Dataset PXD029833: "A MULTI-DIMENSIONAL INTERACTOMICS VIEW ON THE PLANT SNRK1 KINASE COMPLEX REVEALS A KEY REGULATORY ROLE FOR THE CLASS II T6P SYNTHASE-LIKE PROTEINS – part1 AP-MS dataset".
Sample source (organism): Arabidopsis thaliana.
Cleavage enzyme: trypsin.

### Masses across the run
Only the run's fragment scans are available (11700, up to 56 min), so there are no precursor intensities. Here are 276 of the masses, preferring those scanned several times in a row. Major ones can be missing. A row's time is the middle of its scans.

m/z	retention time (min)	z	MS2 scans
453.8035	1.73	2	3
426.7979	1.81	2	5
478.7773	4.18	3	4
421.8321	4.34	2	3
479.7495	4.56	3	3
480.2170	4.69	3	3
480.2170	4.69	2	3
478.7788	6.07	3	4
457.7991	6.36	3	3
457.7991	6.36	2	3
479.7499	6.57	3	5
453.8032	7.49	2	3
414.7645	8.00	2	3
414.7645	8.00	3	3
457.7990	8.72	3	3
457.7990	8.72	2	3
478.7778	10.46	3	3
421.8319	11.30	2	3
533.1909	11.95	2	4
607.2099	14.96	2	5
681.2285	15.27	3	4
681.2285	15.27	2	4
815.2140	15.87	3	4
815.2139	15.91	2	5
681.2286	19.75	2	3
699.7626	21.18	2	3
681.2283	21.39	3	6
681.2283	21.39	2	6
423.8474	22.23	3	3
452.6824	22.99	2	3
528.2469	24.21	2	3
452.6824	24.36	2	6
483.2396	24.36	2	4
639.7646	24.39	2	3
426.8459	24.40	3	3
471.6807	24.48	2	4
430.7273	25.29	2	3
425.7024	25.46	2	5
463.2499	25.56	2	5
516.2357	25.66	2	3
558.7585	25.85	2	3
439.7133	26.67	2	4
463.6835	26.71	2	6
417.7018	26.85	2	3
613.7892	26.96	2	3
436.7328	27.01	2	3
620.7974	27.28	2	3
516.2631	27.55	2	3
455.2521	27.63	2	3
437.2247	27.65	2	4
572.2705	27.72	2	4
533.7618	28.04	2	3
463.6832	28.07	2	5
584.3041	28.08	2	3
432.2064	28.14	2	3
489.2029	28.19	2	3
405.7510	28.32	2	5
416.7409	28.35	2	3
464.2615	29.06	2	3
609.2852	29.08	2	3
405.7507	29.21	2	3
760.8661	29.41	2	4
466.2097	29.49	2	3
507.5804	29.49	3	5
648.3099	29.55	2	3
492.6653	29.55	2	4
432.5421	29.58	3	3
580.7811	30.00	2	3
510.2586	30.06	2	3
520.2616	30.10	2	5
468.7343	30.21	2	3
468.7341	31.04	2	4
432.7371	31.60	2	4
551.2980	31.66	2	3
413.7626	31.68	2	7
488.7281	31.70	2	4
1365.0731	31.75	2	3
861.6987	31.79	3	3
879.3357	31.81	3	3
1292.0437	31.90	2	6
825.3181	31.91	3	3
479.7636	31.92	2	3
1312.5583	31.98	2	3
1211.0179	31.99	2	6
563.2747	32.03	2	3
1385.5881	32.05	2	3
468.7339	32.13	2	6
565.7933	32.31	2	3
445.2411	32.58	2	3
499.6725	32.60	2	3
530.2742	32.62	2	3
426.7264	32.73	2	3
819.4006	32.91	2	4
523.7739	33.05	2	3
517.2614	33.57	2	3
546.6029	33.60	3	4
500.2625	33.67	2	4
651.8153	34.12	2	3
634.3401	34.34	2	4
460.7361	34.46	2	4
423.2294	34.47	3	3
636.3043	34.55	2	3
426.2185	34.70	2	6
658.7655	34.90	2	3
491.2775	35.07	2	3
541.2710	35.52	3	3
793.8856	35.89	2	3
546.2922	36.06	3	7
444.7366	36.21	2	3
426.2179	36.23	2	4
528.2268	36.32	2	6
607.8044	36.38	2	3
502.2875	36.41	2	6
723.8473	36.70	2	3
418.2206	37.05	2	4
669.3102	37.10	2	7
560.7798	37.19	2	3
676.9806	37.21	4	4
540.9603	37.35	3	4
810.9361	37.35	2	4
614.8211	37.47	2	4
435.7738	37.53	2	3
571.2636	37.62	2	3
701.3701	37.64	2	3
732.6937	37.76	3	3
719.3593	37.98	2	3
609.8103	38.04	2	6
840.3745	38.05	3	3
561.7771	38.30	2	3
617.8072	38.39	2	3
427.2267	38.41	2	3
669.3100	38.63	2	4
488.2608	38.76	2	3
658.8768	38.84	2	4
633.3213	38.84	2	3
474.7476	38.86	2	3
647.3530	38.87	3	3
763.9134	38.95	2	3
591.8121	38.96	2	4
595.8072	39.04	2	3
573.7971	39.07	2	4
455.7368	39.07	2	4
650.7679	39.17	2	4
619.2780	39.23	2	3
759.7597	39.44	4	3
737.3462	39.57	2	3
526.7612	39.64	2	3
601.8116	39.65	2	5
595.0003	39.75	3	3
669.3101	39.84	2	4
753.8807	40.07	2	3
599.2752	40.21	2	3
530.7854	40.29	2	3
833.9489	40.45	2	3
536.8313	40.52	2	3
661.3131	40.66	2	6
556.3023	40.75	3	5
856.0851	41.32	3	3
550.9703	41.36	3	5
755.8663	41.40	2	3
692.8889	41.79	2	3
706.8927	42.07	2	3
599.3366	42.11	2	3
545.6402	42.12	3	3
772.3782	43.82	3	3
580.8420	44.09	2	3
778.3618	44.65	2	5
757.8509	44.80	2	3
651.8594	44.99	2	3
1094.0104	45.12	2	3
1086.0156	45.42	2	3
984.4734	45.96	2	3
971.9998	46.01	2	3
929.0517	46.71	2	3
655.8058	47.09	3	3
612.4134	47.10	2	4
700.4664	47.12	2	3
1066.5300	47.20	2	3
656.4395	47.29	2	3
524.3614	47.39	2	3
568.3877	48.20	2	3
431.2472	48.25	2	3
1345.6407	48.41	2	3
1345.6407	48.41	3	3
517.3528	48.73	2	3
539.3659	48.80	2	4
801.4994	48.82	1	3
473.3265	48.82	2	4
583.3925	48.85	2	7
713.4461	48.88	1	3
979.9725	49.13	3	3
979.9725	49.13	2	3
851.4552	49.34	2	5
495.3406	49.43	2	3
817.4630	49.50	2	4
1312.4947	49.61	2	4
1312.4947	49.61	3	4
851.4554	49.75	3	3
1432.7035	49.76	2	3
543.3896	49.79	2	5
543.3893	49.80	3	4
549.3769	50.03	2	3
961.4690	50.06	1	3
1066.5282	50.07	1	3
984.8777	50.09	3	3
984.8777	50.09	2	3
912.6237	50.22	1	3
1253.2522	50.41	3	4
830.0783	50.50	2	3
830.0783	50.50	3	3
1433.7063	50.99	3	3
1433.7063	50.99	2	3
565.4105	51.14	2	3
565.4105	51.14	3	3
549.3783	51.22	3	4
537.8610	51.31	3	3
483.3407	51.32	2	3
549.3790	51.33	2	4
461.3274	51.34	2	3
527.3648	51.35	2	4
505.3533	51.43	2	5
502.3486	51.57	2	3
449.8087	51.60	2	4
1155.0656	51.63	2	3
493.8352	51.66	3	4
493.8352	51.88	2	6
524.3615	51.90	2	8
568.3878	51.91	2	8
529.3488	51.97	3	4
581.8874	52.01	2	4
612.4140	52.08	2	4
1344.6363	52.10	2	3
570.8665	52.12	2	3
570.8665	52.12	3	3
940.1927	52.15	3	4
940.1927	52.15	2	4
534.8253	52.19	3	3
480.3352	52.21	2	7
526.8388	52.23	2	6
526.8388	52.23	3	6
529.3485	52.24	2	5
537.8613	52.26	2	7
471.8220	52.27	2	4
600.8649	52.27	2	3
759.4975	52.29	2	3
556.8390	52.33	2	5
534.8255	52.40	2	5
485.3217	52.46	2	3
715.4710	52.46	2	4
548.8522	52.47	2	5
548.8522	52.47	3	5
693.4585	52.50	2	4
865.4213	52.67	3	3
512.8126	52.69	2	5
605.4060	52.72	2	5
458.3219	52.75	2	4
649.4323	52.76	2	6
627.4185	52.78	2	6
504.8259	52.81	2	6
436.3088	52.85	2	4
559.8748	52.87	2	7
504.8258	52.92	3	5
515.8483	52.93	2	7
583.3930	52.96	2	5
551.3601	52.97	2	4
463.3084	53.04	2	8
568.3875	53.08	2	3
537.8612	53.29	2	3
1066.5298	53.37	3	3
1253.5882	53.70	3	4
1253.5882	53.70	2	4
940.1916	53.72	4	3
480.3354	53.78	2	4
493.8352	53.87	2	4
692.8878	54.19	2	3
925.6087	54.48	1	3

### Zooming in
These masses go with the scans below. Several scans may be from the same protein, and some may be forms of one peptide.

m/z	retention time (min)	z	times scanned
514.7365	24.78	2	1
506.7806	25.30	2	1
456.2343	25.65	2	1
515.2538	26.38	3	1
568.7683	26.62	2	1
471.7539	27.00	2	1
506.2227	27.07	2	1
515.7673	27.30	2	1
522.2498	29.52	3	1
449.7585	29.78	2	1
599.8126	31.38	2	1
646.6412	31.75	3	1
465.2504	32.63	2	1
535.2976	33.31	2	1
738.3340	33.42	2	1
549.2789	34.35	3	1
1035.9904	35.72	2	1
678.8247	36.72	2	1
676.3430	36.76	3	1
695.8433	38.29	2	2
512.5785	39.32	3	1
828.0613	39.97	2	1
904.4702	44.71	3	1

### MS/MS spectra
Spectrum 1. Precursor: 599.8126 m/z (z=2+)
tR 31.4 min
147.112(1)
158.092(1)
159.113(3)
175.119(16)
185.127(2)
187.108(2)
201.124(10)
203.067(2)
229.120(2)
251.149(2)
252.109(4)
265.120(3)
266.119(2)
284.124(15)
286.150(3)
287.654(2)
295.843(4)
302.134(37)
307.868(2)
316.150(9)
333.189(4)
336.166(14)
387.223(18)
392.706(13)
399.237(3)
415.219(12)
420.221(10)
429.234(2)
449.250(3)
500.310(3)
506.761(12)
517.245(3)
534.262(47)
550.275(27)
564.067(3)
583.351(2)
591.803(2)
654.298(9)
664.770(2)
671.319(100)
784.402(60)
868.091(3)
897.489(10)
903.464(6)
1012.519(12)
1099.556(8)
Annotated peaks:
| m/z | ion |
|---|---|
| 175.119 | y1 +R |
| 671.319 | y6 |
| 336.166 | y6^2 |
| 784.402 | y7 +I |
| 392.706 | y7^2 |
| 897.489 | y8 +I |
| 449.250 | y8^2 |
| 1012.519 | y9 +D |
| 506.761 | y9^2 |
| 187.108 | b2 +SV |
| 302.134 | b3 +D |
| 415.219 | b4 +I |
| 158.092 | y1-NH3 |
| 654.298 | y6-NH3 |
| 284.124 | b3-H2O |
| 159.113 | a2 |
| 387.223 | a4 |
| 201.124 | int DI-CO |
| 229.120 | int DI |
Proposed sequence: SVDIINPNGNR (fairly high)
Source protein: hypothetical protein (AT9943_LOCUS22002, A0A7G2FM45)

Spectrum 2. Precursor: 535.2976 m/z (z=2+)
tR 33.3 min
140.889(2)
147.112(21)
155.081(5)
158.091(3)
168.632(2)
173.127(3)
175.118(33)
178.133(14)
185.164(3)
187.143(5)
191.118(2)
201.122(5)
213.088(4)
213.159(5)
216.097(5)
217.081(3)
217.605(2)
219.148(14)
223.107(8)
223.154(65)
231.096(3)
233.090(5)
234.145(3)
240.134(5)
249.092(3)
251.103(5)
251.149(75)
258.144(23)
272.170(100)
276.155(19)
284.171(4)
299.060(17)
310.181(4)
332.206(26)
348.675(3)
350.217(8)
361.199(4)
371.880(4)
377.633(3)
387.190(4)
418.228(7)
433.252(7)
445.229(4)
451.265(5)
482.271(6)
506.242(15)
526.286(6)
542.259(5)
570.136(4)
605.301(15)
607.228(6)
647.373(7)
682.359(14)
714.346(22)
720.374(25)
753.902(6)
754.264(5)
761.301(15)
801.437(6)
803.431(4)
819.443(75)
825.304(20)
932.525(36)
Annotated peaks:
| m/z | ion |
|---|---|
| 147.112 | y1 +K |
| 276.155 | y2 +E |
| 506.242 | y4 +TE |
| 720.374 | y6 +TL |
| 819.443 | y7 +V |
| 932.525 | y8 +L |
| 251.149 | b2 +HL |
| 350.217 | b3 +V |
| 451.265 | b4 +T |
| 258.144 | y2-H2O |
| 387.190 | y3-H2O |
| 801.437 | y7-H2O |
| 332.206 | b3-H2O |
| 433.252 | b4-H2O |
| 223.154 | a2 |
| 526.286 | parent-H2O^2 |
| 173.127 | int VT-CO |
| 185.164 | int LV-CO |
| 201.122 | int VT |
| 213.088 | int TE-H2O |
| 213.159 | int LV |
| 231.096 | int TE |
| 445.229 | int TLTE |
Proposed sequence: HLVTLTEEK (high)
Source protein: Serine/threonine-protein kinase RUNKEL (RUK, F4JY37)

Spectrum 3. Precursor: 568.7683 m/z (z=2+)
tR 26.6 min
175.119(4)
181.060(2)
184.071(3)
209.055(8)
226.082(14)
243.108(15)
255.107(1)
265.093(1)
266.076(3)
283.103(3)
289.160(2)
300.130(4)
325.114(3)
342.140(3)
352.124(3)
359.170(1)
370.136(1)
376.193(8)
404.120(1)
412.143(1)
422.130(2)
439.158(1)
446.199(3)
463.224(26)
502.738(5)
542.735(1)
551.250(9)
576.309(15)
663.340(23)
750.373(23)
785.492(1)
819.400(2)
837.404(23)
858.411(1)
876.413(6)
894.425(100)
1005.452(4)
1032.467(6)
Annotated peaks:
| m/z | ion |
|---|---|
| 175.119 | y1 +R |
| 289.160 | y2 +N |
| 376.193 | y3 +S |
| 463.224 | y4 +S |
| 576.309 | y5 +L |
| 663.340 | y6 +S |
| 750.373 | y7 +S |
| 837.404 | y8 +S |
| 894.425 | y9 +G |
| 243.108 | b2 +NQ |
| 300.130 | b3 +G |
| 359.170 | y3-NH3 |
| 446.199 | y4-NH3 |
| 819.400 | y8-H2O |
| 876.413 | y9-H2O |
| 1005.452 | y10-NH3 |
| 502.738 | y10-H2O^2 |
| 226.082 | b2-NH3 |
| 283.103 | b3-NH3 |
| 370.136 | b4-NH3 |
Proposed sequence: NQGSSSLSSNR (high)
Source protein: H/ACA ribonucleoprotein complex non-core subunit NAF1 (AT9943_LOCUS229, A0A7G2DTZ7)

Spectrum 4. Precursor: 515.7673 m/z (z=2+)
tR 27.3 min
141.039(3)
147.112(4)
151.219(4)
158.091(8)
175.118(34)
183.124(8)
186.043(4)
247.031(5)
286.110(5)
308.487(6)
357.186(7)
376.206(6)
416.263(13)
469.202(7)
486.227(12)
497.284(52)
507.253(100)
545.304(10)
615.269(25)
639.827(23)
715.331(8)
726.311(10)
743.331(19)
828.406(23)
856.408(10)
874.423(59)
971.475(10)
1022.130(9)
Annotated peaks:
| m/z | ion |
|---|---|
| 175.118 | y1 +R |
| 416.263 | y3 +QL |
| 545.304 | y4 +E |
| 874.423 | y7 +AEE |
| 357.186 | b3 +RAE |
| 486.227 | b4 +E |
| 615.269 | b5 +E |
| 743.331 | b6 +Q |
| 856.408 | b7 +L |
| 158.091 | y1-NH3 |
| 469.202 | b4-NH3 |
| 726.311 | b6-NH3 |
| 715.331 | a6 |
| 507.253 | parent-NH3^2 |
Proposed sequence: RAEEEQLR (high)
Source protein: Nuclear pore complex protein NUP160 (NUP160, Q9C811)

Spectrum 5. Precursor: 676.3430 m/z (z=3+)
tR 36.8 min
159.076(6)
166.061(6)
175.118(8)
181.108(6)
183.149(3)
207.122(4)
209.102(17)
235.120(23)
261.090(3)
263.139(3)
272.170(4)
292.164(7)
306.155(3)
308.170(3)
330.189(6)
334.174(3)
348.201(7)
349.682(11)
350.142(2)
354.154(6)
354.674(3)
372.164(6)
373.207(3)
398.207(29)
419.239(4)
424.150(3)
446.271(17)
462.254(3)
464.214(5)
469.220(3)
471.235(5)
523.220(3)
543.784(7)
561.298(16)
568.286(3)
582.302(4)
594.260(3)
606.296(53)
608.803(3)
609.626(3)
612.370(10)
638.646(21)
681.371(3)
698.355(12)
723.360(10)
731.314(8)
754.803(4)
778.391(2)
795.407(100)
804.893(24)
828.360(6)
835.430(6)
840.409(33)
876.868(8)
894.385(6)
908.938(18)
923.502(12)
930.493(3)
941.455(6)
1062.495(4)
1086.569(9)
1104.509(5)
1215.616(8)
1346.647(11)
Annotated peaks:
| m/z | ion |
|---|---|
| 175.118 | y1 +R |
| 446.271 | y4 +ASL |
| 561.298 | y5 +D |
| 698.355 | y6 +H |
| 349.682 | y6^2 |
| 795.407 | y7 +P |
| 398.207 | y7^2 |
| 923.502 | y8 +K |
| 462.254 | y8^2 |
| 1086.569 | y9 +Y |
| 543.784 | y9^2 |
| 1215.616 | y10 +E |
| 1346.647 | y11 +M |
| 723.360 | y12^2 +V |
| 804.893 | y13^2 +Y |
| 840.409 | y14^2 +A |
| 908.938 | y15^2 +H |
| 606.296 | y15^3 |
| 638.646 | y16^3 +P |
| 348.201 | b3 +LPH |
| 419.239 | b4 +A |
| 582.302 | b5 +Y |
| 681.371 | b6 +V |
| 941.455 | b8 +ME |
| 1104.509 | b9 +Y |
| 330.189 | b3-H2O |
| 183.149 | a2 |
| 159.076 | int AS |
| 181.108 | int HA-CO |
| 207.122 | int PH-CO |
| 209.102 | int HA |
| 235.120 | int PH |
| 261.090 | int ME |
| 263.139 | int YV |
| 292.164 | int YK |
| 306.155 | int PHA |
| 334.174 | int AYV |
| 350.142 | int PHD |
| 372.164 | int HAY |
| 424.150 | int MEY |
| 469.220 | int PHAY |
| 471.235 | int HAYV |
| 523.220 | int YVME |
| 568.286 | int PHAYV |
Proposed sequence: LPHAYVMEYKPHDASLR (high)
Source protein: Eukaryotic translation initiation factor NCBP (NCBP, Q9FK59)

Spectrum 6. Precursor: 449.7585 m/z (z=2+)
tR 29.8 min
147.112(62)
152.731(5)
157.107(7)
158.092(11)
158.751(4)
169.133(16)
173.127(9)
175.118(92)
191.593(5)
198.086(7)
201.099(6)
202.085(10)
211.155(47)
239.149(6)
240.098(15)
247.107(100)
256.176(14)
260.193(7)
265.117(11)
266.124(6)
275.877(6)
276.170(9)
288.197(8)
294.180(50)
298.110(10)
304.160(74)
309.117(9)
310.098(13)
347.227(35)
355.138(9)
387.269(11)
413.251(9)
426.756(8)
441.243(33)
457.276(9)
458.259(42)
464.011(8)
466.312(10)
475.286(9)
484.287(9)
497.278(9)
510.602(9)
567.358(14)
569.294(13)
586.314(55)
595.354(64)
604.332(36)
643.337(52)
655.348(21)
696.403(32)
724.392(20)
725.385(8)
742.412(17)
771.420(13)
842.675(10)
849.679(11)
Annotated peaks:
| m/z | ion |
|---|---|
| 175.118 | y1 +R |
| 304.160 | y2 +E |
| 643.337 | y5 +PLE |
| 742.412 | y6 +V |
| 256.176 | b2 +RV |
| 466.312 | b4 +PL |
| 595.354 | b5 +E |
| 724.392 | b6 +E |
| 157.107 | y1-H2O |
| 158.092 | y1-NH3 |
| 725.385 | y6-NH3 |
| 239.149 | b2-NH3 |
| 567.358 | a5 |
| 696.403 | a6 |
| 441.243 | parent-NH3^2 |
Proposed sequence: RVPLEER (high)
Source protein: DEAD-box ATP-dependent RNA helicase 18 (RH18, Q9FLB0)

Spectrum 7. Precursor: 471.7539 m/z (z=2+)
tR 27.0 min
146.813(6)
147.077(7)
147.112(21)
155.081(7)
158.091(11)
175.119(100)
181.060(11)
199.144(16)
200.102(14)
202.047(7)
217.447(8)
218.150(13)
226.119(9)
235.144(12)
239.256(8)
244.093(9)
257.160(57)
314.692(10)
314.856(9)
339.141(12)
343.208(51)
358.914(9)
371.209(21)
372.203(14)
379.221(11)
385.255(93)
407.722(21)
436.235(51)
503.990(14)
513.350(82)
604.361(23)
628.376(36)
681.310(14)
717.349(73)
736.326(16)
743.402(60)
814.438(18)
Annotated peaks:
| m/z | ion |
|---|---|
| 175.119 | y1 +R |
| 385.255 | y3 +PL |
| 513.350 | y4 +K |
| 628.376 | y5 +D |
| 314.692 | y5^2 |
| 743.402 | y6 +D |
| 372.203 | y6^2 |
| 814.438 | y7 +A |
| 407.722 | y7^2 |
| 436.235 | y8^2 +G |
| 200.102 | b3 +AGA |
| 158.091 | y1-NH3 |
| 244.093 | int GAD |
Proposed sequence: AGADDKPLR (high)
Source protein: Protein MOR1 (MOR1, Q94FN2)

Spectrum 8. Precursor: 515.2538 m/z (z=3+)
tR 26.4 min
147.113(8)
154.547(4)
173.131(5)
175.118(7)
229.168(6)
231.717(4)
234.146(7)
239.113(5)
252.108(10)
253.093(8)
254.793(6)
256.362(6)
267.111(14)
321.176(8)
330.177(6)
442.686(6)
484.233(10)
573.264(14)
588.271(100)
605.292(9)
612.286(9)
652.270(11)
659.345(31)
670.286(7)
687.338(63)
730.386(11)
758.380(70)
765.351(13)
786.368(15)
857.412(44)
Annotated peaks:
| m/z | ion |
|---|---|
| 147.113 | y1 +K |
| 234.146 | y2 +S |
| 321.176 | y3 +S |
| 573.264 | y5 +HD |
| 786.368 | y7 +VN |
| 857.412 | y8 +A |
| 588.271 | b6 |
| 687.338 | b7 +V |
| 758.380 | b8 +A |
| 612.286 | b12^2 |
| 670.286 | y6-NH3 |
| 659.345 | a7 |
| 730.386 | a8 |
| 252.108 | int NH |
| 253.093 | int HD |
Proposed sequence: GRETSGVAVNHDSSK (high)
Source protein: Serine/threonine-protein kinase RUNKEL (RUK, F4JY37)

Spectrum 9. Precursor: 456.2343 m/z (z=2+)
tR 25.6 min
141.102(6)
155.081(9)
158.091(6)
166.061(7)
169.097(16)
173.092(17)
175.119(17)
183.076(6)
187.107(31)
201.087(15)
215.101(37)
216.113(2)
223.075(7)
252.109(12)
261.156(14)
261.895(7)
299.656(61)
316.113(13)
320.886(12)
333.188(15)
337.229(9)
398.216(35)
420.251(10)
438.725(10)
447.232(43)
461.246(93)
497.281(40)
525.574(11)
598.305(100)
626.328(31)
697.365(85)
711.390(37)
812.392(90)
Annotated peaks:
| m/z | ion |
|---|---|
| 261.156 | y2 +NK |
| 398.216 | y3 +H |
| 497.281 | y4 +V |
| 626.328 | y5 +E |
| 697.365 | y6 +A |
| 812.392 | y7 +D |
| 215.101 | b2 +VD |
| 187.107 | a2 |
| 447.232 | parent-H2O^2 |
| 173.092 | int AE-CO |
| 183.076 | int AE-H2O |
| 201.087 | int AE |
| 252.109 | int HN |
| 316.113 | int DAE |
Proposed sequence: VDAEVHNK (high)
Source protein: DNA repair protein RAD50 (RAD50, Q9SL02)

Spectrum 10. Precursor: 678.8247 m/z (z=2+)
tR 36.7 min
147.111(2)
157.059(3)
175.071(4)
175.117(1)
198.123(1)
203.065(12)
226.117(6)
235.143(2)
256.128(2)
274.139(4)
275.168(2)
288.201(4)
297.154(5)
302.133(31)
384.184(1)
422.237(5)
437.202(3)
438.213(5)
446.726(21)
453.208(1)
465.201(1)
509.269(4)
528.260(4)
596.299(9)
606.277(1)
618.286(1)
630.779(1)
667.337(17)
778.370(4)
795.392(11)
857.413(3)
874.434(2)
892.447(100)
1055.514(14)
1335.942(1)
Annotated peaks:
| m/z | ion |
|---|---|
| 147.111 | y1 +K |
| 275.168 | y3 +GA |
| 422.237 | y4 +F |
| 509.269 | y5 +S |
| 596.299 | y6 +S |
| 667.337 | y7 +A |
| 795.392 | y8 +Q |
| 892.447 | y9 +P |
| 446.726 | y9^2 |
| 1055.514 | y10 +Y |
| 528.260 | y10^2 |
| 203.065 | b2 +SD |
| 302.133 | b3 +V |
| 778.370 | y8-NH3 |
| 874.434 | y9-H2O |
| 438.213 | y9-NH3^2 |
| 175.071 | a2 |
| 274.139 | a3 |
| 198.123 | int PQ-CO |
| 226.117 | int PQ |
| 297.154 | int PQA |
| 384.184 | int PQAS |
| 618.286 | int PQASSF |
Proposed sequence: SDVYPQASSFGAK (high)
Source protein: RRM domain-containing protein (AN1_LOCUS1429, A0A654EBF5)

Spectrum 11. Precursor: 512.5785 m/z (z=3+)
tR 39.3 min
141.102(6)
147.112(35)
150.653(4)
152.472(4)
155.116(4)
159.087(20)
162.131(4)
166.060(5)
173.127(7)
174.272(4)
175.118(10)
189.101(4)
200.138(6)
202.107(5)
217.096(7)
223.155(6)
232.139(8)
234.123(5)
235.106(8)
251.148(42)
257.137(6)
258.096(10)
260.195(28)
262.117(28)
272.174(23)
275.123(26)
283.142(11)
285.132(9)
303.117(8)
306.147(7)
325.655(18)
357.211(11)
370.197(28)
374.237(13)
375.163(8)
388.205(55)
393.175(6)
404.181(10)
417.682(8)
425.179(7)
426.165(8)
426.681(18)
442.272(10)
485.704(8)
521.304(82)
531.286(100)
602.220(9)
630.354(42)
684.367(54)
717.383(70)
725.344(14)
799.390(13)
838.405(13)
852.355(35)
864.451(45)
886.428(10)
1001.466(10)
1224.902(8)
Annotated peaks:
| m/z | ion |
|---|---|
| 147.112 | y1 +K |
| 260.195 | y2 +I |
| 374.237 | y3 +N |
| 521.304 | y4 +F |
| 684.367 | y5 +Y |
| 799.390 | y6 +D |
| 886.428 | y7 +S |
| 1001.466 | y8 +D |
| 251.148 | b2 +LH |
| 388.205 | b3 +H |
| 325.655 | b5^2 +FD |
| 852.355 | b7 +SD |
| 426.681 | b7^2 |
| 357.211 | y3-NH3 |
| 370.197 | b3-H2O |
| 417.682 | b7-H2O^2 |
| 223.155 | a2 |
| 234.123 | int FN-CO |
| 257.137 | int HF-CO |
| 262.117 | int FN |
| 275.123 | int HH |
| 285.132 | int HF |
| 425.179 | int YFN |
| 426.165 | int DYF |
Proposed sequence: LHHFDSDYFNIK (high)
Source protein: Eukaryotic translation initiation factor 3 subunit I (TIF3I1, Q38884)

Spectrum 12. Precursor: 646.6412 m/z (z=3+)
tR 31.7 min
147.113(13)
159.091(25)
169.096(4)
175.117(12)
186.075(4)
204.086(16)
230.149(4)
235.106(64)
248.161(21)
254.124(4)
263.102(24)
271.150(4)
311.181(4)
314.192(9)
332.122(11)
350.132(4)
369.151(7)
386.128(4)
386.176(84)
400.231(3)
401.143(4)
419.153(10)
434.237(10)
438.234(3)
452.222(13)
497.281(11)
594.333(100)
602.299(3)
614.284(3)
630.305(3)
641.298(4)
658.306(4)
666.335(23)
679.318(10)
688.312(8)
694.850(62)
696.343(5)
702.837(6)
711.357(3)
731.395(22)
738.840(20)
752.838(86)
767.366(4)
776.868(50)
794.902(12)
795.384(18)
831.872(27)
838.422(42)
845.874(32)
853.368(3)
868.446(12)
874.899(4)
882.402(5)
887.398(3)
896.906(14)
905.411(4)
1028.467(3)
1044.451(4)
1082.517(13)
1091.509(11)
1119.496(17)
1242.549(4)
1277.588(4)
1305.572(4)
Annotated peaks:
| m/z | ion |
|---|---|
| 147.113 | y1 +K |
| 248.161 | y2 +T |
| 434.237 | y3 +W |
| 1044.451 | y9 |
| 1242.549 | y11 +PT |
| 776.868 | y14^2 +PGR |
| 271.150 | b2 +NR |
| 386.176 | b3 +D |
| 696.343 | b6 +PGR |
| 688.312 | b13^2 |
| 752.838 | b14^2 +E |
| 845.874 | b15^2 +W |
| 230.149 | y2-H2O |
| 602.299 | y5-H2O |
| 853.368 | y7-NH3 |
| 254.124 | b2-NH3 |
| 369.151 | b3-NH3 |
| 679.318 | b6-NH3 |
| 887.398 | b16-H2O^2 |
| 311.181 | int PGR |
| 159.091 | W immonium |
Proposed sequence: NRDPGRPTSSYSGEWTK (high)
Source protein: H/ACA ribonucleoprotein complex non-core subunit NAF1 (AT9943_LOCUS229, A0A7G2DTZ7)

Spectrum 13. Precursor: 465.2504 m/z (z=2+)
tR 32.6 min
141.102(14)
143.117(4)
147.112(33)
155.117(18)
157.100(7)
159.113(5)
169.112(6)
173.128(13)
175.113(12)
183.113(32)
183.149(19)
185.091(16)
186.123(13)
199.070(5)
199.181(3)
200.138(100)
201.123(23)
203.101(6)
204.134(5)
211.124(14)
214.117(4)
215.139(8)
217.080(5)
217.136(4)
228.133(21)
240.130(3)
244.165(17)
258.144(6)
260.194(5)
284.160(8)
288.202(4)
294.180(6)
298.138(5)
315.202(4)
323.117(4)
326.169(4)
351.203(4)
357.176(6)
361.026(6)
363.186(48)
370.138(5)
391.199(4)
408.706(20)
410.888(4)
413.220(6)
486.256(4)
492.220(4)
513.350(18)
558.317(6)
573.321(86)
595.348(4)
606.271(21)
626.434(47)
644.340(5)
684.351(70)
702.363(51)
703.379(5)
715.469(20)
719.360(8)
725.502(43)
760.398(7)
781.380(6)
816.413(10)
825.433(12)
Annotated peaks:
| m/z | ion |
|---|---|
| 147.112 | y1 +K |
| 363.186 | y3 +SE |
| 573.321 | y5 +PI |
| 702.363 | y6 +E |
| 228.133 | b2 +NI |
| 357.176 | b3 +E |
| 258.144 | y2-H2O |
| 684.351 | y6-H2O |
| 200.138 | a2 |
| 173.128 | int IS-CO |
| 183.113 | int IS-H2O |
| 199.070 | int SE-H2O |
| 201.123 | int IS |
| 217.080 | int SE |
Proposed sequence: NIEPISEK (medium)
Source protein: Protein RRP6-like 2 (RRP6L2, A9LLI7), if the peptide is right

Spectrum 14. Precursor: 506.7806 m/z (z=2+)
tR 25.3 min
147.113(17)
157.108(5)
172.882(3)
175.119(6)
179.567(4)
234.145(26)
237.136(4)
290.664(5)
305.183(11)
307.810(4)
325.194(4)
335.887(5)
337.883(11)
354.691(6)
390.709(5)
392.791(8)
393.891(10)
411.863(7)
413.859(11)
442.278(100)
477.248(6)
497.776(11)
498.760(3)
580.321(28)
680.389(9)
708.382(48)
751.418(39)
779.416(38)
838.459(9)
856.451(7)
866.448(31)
Annotated peaks:
| m/z | ion |
|---|---|
| 147.113 | y1 +K |
| 234.145 | y2 +S |
| 305.183 | y3 +A |
| 856.451 | y9 |
| 325.194 | b3 +RPA |
| 580.321 | b6 +PSA |
| 290.664 | b6^2 |
| 708.382 | b7 +Q |
| 354.691 | b7^2 |
| 779.416 | b8 +A |
| 866.448 | b9 +S |
| 237.136 | b2-NH3 |
| 680.389 | a7 |
| 751.418 | a8 |
| 838.459 | a9 |
| 497.776 | parent-H2O^2 |
Proposed sequence: RPAPSAQASK (high)
Source protein: Protein MOR1 (MOR1, Q94FN2)

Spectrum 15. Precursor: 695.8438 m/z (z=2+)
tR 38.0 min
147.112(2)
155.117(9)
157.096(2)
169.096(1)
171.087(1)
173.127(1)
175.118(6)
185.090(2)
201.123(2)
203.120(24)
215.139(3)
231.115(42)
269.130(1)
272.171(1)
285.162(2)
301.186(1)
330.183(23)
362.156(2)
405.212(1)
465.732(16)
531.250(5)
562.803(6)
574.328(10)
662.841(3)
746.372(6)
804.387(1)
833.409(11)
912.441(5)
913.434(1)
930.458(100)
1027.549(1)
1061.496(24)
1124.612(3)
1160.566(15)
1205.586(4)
Annotated peaks:
| m/z | ion |
|---|---|
| 175.118 | y1 +R |
| 574.328 | y5 |
| 746.372 | y7 +GD |
| 833.409 | y8 +S |
| 930.458 | y9 +P |
| 465.732 | y9^2 |
| 1061.496 | y10 +M |
| 531.250 | y10^2 |
| 1160.566 | y11 +V |
| 231.115 | b2 +VM |
| 330.183 | b3 +V |
| 912.441 | y9-H2O |
| 913.434 | y9-NH3 |
| 203.120 | a2 |
| 157.096 | int PS-CO |
| 185.090 | int PS |
| 215.139 | int TI |
| 362.156 | int MVM |
Proposed sequence: VMVMPSGDQGTIR (high)
Source protein: Tr-type G domain-containing protein (AXX17_At5g10290, A0A178UR52)

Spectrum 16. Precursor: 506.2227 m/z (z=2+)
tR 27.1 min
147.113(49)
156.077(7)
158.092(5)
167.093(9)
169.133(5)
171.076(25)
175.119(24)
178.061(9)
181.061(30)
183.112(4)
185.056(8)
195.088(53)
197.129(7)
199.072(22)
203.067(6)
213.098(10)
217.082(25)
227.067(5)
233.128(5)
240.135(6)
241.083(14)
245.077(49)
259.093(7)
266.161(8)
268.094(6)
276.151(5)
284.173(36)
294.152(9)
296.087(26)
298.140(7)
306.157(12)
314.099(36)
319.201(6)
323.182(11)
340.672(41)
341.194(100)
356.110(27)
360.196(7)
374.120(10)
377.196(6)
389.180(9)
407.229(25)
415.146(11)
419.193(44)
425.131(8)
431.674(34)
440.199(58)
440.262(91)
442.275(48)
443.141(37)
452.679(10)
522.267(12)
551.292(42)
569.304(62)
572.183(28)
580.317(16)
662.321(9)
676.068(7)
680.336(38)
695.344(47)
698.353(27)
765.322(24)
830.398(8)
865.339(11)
Annotated peaks:
| m/z | ion |
|---|---|
| 147.113 | y1 +K |
| 284.173 | y2 +H |
| 341.194 | y3 +G |
| 440.262 | y4 +V |
| 569.304 | y5 +E |
| 698.353 | y6 +E |
| 199.072 | b2 +(-17.03)-QS |
| 314.099 | b3 +D |
| 443.141 | b4 +E |
| 572.183 | b5 +E |
| 865.339 | b8 +VGH |
| 266.161 | y2-H2O |
| 323.182 | y3-H2O |
| 551.292 | y5-H2O |
| 276.151 | y5-H2O^2 |
| 680.336 | y6-H2O |
| 340.672 | y6-H2O^2 |
| 181.061 | b2-H2O |
| 296.087 | b3-H2O |
| 425.131 | b4-H2O |
| 171.076 | a2 |
| 415.146 | a4 |
| 167.093 | int GH-CO |
| 185.056 | int SD-H2O |
| 195.088 | int GH |
| 203.067 | int SD |
| 217.082 | int DE-CO |
| 227.067 | int DE-H2O |
| 241.083 | int EE-H2O |
| 245.077 | int DE |
| 259.093 | int EE |
| 356.110 | int DEE-H2O |
| 374.120 | int DEE |
Proposed sequence: (-17.03)-QSDEEVGHK (high)
Source protein: Eukaryotic translation initiation factor 3 subunit I (TIF3I1, Q38884)

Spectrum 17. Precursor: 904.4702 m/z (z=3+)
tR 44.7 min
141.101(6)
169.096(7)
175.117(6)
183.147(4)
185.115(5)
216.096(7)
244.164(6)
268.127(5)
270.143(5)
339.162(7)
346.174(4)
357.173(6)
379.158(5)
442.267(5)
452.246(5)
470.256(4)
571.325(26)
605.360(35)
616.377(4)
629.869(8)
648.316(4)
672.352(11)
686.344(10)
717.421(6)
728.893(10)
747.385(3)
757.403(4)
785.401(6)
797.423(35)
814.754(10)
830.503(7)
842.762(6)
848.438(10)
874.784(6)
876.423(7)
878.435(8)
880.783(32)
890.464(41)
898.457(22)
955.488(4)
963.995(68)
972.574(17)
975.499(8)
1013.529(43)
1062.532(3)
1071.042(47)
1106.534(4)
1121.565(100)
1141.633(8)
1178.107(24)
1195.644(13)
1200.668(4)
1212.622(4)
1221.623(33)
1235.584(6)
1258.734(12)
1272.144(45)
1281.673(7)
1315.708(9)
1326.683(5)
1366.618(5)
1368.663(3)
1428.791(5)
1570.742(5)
Annotated peaks:
| m/z | ion |
|---|---|
| 175.117 | y1 +R |
| 1141.633 | y10 |
| 571.325 | y10^2 |
| 672.352 | y12^2 +SD |
| 728.893 | y13^2 +I |
| 797.423 | y14^2 +H |
| 890.464 | y15^2 +W |
| 963.995 | y16^2 +F |
| 1071.042 | y18^2 +DV |
| 1121.565 | y19^2 +T |
| 1178.107 | y20^2 +L |
| 1221.623 | y21^2 +S |
| 814.754 | y21^3 |
| 1272.144 | y22^2 +T |
| 848.438 | y22^3 |
| 880.783 | y23^3 +P |
| 169.096 | b2 +AP |
| 270.143 | b3 +T |
| 357.173 | b4 +S |
| 470.256 | b5 +L |
| 785.401 | b8 +TDV |
| 1570.742 | b14 |
| 1326.683 | y12-NH3 |
| 955.488 | y16-NH3^2 |
| 1062.532 | y18-NH3^2 |
| 1212.622 | y21-H2O^2 |
| 339.162 | b4-H2O |
| 452.246 | b5-H2O |
| 141.101 | a2 |
| 757.403 | a8 |
| 898.457 | parent-H2O^3 |
Proposed sequence: APTSLTDVFWHISDLSVRPVMPSR (high)
Source protein: Serine/threonine-protein kinase RUNKEL (RUK, F4JY37)

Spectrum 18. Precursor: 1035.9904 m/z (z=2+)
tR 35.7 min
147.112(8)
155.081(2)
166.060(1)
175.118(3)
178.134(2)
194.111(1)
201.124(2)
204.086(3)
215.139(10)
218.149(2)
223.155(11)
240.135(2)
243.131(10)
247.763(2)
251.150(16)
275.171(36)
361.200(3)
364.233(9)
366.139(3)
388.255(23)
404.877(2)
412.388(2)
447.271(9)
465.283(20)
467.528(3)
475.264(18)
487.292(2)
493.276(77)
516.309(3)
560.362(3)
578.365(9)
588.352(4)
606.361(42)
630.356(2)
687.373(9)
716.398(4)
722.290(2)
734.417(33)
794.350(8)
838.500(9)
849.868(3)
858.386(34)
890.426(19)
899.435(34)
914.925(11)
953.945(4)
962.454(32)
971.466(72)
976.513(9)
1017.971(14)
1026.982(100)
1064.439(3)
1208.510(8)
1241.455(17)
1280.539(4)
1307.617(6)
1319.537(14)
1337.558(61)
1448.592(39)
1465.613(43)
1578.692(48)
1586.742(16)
Annotated peaks: nothing assigned
Proposed sequence: unassigned

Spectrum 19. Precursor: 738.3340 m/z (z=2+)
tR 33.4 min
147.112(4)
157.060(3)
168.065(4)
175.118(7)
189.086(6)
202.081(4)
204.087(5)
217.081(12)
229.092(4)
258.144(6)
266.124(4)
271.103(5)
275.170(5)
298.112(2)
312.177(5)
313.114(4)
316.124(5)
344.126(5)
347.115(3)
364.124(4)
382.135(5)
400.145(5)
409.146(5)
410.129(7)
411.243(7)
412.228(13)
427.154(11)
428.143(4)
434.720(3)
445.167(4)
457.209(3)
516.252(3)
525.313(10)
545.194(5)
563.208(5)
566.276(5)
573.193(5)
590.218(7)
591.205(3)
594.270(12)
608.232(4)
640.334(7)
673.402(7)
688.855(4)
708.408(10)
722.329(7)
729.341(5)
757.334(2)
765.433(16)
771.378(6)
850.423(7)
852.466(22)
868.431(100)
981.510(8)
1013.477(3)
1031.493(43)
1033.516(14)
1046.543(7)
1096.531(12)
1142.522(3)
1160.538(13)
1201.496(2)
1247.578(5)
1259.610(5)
Annotated peaks:
| m/z | ion |
|---|---|
| 147.112 | y1 +K |
| 275.170 | y2 +Q |
| 412.228 | y3 +H |
| 525.313 | y4 +L |
| 640.334 | y5 +D |
| 771.378 | y6 +M |
| 868.431 | y7 +P |
| 434.720 | y7^2 |
| 1031.493 | y8 +Y |
| 516.252 | y8^2 |
| 1160.538 | y9 +E |
| 1247.578 | y10 +S |
| 229.092 | b3 +GGN |
| 316.124 | b4 +S |
| 445.167 | b5 +E |
| 608.232 | b6 +Y |
| 1201.496 | b11 |
| 258.144 | y2-NH3 |
| 850.423 | y7-H2O |
| 1013.477 | y8-H2O |
| 1142.522 | y9-H2O |
| 298.112 | b4-H2O |
| 427.154 | b5-H2O |
| 428.143 | b5-NH3 |
| 590.218 | b6-H2O |
| 591.205 | b6-NH3 |
| 202.081 | int NS |
| 266.124 | int HQ |
| 344.126 | int PMD |
| 457.209 | int PMDL |
| 594.270 | int PMDLH |
| 722.329 | int PMDLHQ |
Proposed sequence: GGNSEYPMDLHQK (high)
Source protein: Probable NOT transcription complex subunit VIP2 (VIP2, Q9FPW4)
Another precursor seems to contribute: SEYDESGPSIVHR, charge 2, m/z 738.34; its peaks: y1 175.118, b2 217.081, y2 312.177, y3 411.243, y6 708.408, y7 765.433, y8 852.466, y9 981.510, y10 1096.531

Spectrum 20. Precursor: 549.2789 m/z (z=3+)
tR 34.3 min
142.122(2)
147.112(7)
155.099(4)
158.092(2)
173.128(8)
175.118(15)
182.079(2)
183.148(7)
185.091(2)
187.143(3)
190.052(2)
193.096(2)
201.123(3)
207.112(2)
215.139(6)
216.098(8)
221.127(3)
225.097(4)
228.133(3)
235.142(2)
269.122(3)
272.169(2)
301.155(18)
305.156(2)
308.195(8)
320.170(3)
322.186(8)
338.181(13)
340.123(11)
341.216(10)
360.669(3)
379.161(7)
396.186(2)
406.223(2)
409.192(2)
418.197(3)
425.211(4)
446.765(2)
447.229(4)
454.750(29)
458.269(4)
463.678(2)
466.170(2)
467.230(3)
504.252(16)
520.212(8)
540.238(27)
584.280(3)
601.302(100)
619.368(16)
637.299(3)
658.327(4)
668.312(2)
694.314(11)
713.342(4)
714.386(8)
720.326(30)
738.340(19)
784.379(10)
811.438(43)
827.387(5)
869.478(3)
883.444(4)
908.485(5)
Annotated peaks:
| m/z | ion |
|---|---|
| 175.118 | y1 +R |
| 447.229 | y4 +NAS |
| 504.252 | y5 +G |
| 601.302 | y6 +P |
| 301.155 | y6^2 |
| 714.386 | y7 +L |
| 811.438 | y8 +P |
| 406.223 | y8^2 |
| 908.485 | y9 +P |
| 454.750 | y9^2 |
| 201.123 | b2 +SI |
| 338.181 | b3 +H |
| 425.211 | b4 +S |
| 540.238 | b5 +D |
| 637.299 | b6 +P |
| 738.340 | b7 +T |
| 418.197 | b8^2 +P |
| 158.092 | y1-NH3 |
| 584.280 | y6-NH3 |
| 320.170 | b3-H2O |
| 720.326 | b7-H2O |
| 360.669 | b7-H2O^2 |
| 409.192 | b8-H2O^2 |
| 173.128 | a2 |
| 225.097 | int HS |
| 269.122 | int PGN |
| 308.195 | int PPL |
| 340.123 | int HSD |
Proposed sequence: SIHSDPTPPLPGNASR (high)
Source protein: Serine/threonine-protein kinase RUNKEL (RUK, F4JY37)

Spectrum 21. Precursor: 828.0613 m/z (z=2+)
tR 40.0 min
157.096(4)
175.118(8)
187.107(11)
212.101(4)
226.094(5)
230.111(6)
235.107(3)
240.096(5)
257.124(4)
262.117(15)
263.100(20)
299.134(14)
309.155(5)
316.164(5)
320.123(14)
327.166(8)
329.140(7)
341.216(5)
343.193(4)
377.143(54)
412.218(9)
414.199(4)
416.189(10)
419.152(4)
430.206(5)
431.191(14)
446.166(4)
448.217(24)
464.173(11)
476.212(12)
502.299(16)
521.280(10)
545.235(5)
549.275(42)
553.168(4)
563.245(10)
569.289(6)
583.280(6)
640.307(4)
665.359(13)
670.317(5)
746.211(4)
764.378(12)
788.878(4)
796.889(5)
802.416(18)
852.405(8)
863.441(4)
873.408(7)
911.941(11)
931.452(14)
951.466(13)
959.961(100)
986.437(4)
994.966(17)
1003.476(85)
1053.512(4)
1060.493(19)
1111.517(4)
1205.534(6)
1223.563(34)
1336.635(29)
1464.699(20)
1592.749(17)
Annotated peaks: nothing assigned
Proposed sequence: no peptide assigned

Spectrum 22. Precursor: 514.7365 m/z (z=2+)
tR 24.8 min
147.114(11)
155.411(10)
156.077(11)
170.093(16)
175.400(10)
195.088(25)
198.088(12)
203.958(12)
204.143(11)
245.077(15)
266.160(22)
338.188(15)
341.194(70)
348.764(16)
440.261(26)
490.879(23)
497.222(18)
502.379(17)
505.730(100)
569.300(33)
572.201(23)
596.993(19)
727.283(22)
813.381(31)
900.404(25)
Against scan 16, this peptide measures about 17.03 Da heavier. Recurring here: scan 16's y1, y3, y4 and y5.
Annotated peaks:
| m/z | ion |
|---|---|
| 147.114 | y1 +K |
| 341.194 | y3 +GH |
| 440.261 | y4 +V |
| 569.300 | y5 +E |
| 813.381 | y7 +DE |
| 900.404 | y8 +S |
| 266.160 | y2-H2O |
| 198.088 | b2-H2O |
| 727.283 | b7-H2O |
| 505.730 | parent-H2O^2 |
| 195.088 | int GH |
| 245.077 | int DE |
Proposed sequence: QSDEEVGHK (high)
Source protein: Eukaryotic translation initiation factor 3 subunit I (TIF3I1, Q38884)

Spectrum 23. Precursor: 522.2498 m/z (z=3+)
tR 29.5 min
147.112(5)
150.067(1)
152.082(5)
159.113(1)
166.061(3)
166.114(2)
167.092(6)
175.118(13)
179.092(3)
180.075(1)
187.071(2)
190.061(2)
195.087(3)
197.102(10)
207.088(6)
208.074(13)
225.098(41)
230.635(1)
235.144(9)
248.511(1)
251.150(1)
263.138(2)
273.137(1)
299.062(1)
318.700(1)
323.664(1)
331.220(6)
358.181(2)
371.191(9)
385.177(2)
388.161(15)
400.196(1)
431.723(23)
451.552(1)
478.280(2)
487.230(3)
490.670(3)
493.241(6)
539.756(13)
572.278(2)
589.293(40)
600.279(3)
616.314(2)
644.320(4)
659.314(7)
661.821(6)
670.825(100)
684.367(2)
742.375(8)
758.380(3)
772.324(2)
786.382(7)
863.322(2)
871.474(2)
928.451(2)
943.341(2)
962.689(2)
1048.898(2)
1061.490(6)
Annotated peaks:
| m/z | ion |
|---|---|
| 175.118 | y1 +R |
| 331.220 | y2 +R |
| 166.114 | y2^2 |
| 230.635 | y3^2 +E |
| 431.723 | y7^2 |
| 539.756 | y9^2 +TD |
| 589.293 | y10^2 +V |
| 670.825 | y11^2 +Y |
| 493.241 | y12^3 +H |
| 225.098 | b2 +SH |
| 388.161 | b3 +Y |
| 487.230 | b4 +V |
| 572.278 | y4-NH3 |
| 659.314 | y5-NH3 |
| 758.380 | y6-NH3 |
| 1061.490 | y9-NH3 |
| 661.821 | y11-H2O^2 |
| 207.088 | b2-H2O |
| 772.324 | b7-H2O |
| 197.102 | a2 |
| 235.144 | int YV-CO |
| 263.138 | int YV |
| 400.196 | int HYV |
Proposed sequence: SHYVTDSVSEERR (high)
Source protein: Eukaryotic translation initiation factor NCBP (NCBP, Q9FK59)

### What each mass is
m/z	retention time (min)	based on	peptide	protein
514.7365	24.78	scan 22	QSDEEVGHK	TIF3I1
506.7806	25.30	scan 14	RPAPSAQASK	MOR1
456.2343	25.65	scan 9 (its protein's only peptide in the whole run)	VDAEVHNK	RAD50 (rests on one peptide)
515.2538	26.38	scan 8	GRETSGVAVNHDSSK	RUK
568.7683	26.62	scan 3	NQGSSSLSSNR	H/ACA ribonucleoprotein complex non-core subunit NAF1 (A0A7G2DTZ7)
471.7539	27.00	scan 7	AGADDKPLR	MOR1
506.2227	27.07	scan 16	(-17.03)-QSDEEVGHK	TIF3I1
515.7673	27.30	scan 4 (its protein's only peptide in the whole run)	RAEEEQLR	NUP160 (rests on one peptide)
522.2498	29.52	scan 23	SHYVTDSVSEERR	NCBP
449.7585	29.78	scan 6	RVPLEER	RH18
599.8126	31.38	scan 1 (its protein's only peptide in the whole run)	SVDIINPNGNR	hypothetical protein (A0A7G2FM45) (rests on one peptide)
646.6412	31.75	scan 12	NRDPGRPTSSYSGEWTK	H/ACA ribonucleoprotein complex non-core subunit NAF1 (A0A7G2DTZ7)
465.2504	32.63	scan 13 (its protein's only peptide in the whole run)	NIEPISEK (uncertain)	RRP6L2, if the peptide is right (rests on one peptide)
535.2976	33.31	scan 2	HLVTLTEEK	RUK
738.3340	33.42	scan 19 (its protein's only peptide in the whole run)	GGNSEYPMDLHQK	VIP2 (rests on one peptide)
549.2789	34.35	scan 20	SIHSDPTPPLPGNASR	RUK
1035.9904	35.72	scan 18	not assigned	-
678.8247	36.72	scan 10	SDVYPQASSFGAK	RRM domain-containing protein (A0A654EBF5)
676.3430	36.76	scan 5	LPHAYVMEYKPHDASLR	NCBP
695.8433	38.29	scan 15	VMVMPSGDQGTIR	Tr-type G domain-containing protein (A0A178UR52)
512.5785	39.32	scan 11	LHHFDSDYFNIK	TIF3I1
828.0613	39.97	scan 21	not assigned	-
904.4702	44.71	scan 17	APTSLTDVFWHISDLSVRPVMPSR	RUK

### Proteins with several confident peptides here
- Scans 2, 8, 17 and 20: 4 peptides of Serine/threonine-protein kinase RUNKEL (RUK, F4JY37). These scans cover residues 209-224, 488-526 and 830-838 of its 1366 residues.
- Scans 3 and 12: 2 peptides of H/ACA ribonucleoprotein complex non-core subunit NAF1 (AT9943_LOCUS229, A0A7G2DTZ7). These scans cover residues 513-540 of its 1061 residues.
- Scans 5 and 23: 2 peptides of Eukaryotic translation initiation factor NCBP (NCBP, Q9FK59). These scans cover residues 22-34 and 193-209 of its 221 residues.
- Scans 7 and 14: 2 peptides of Protein MOR1 (MOR1, Q94FN2). These scans cover residues 546-555 and 1686-1694 of its 1978 residues.
- Scans 11, 16 and 22: 2 peptides of Eukaryotic translation initiation factor 3 subunit I (TIF3I1, Q38884). These scans cover residues 185-193 and 316-327 of its 328 residues.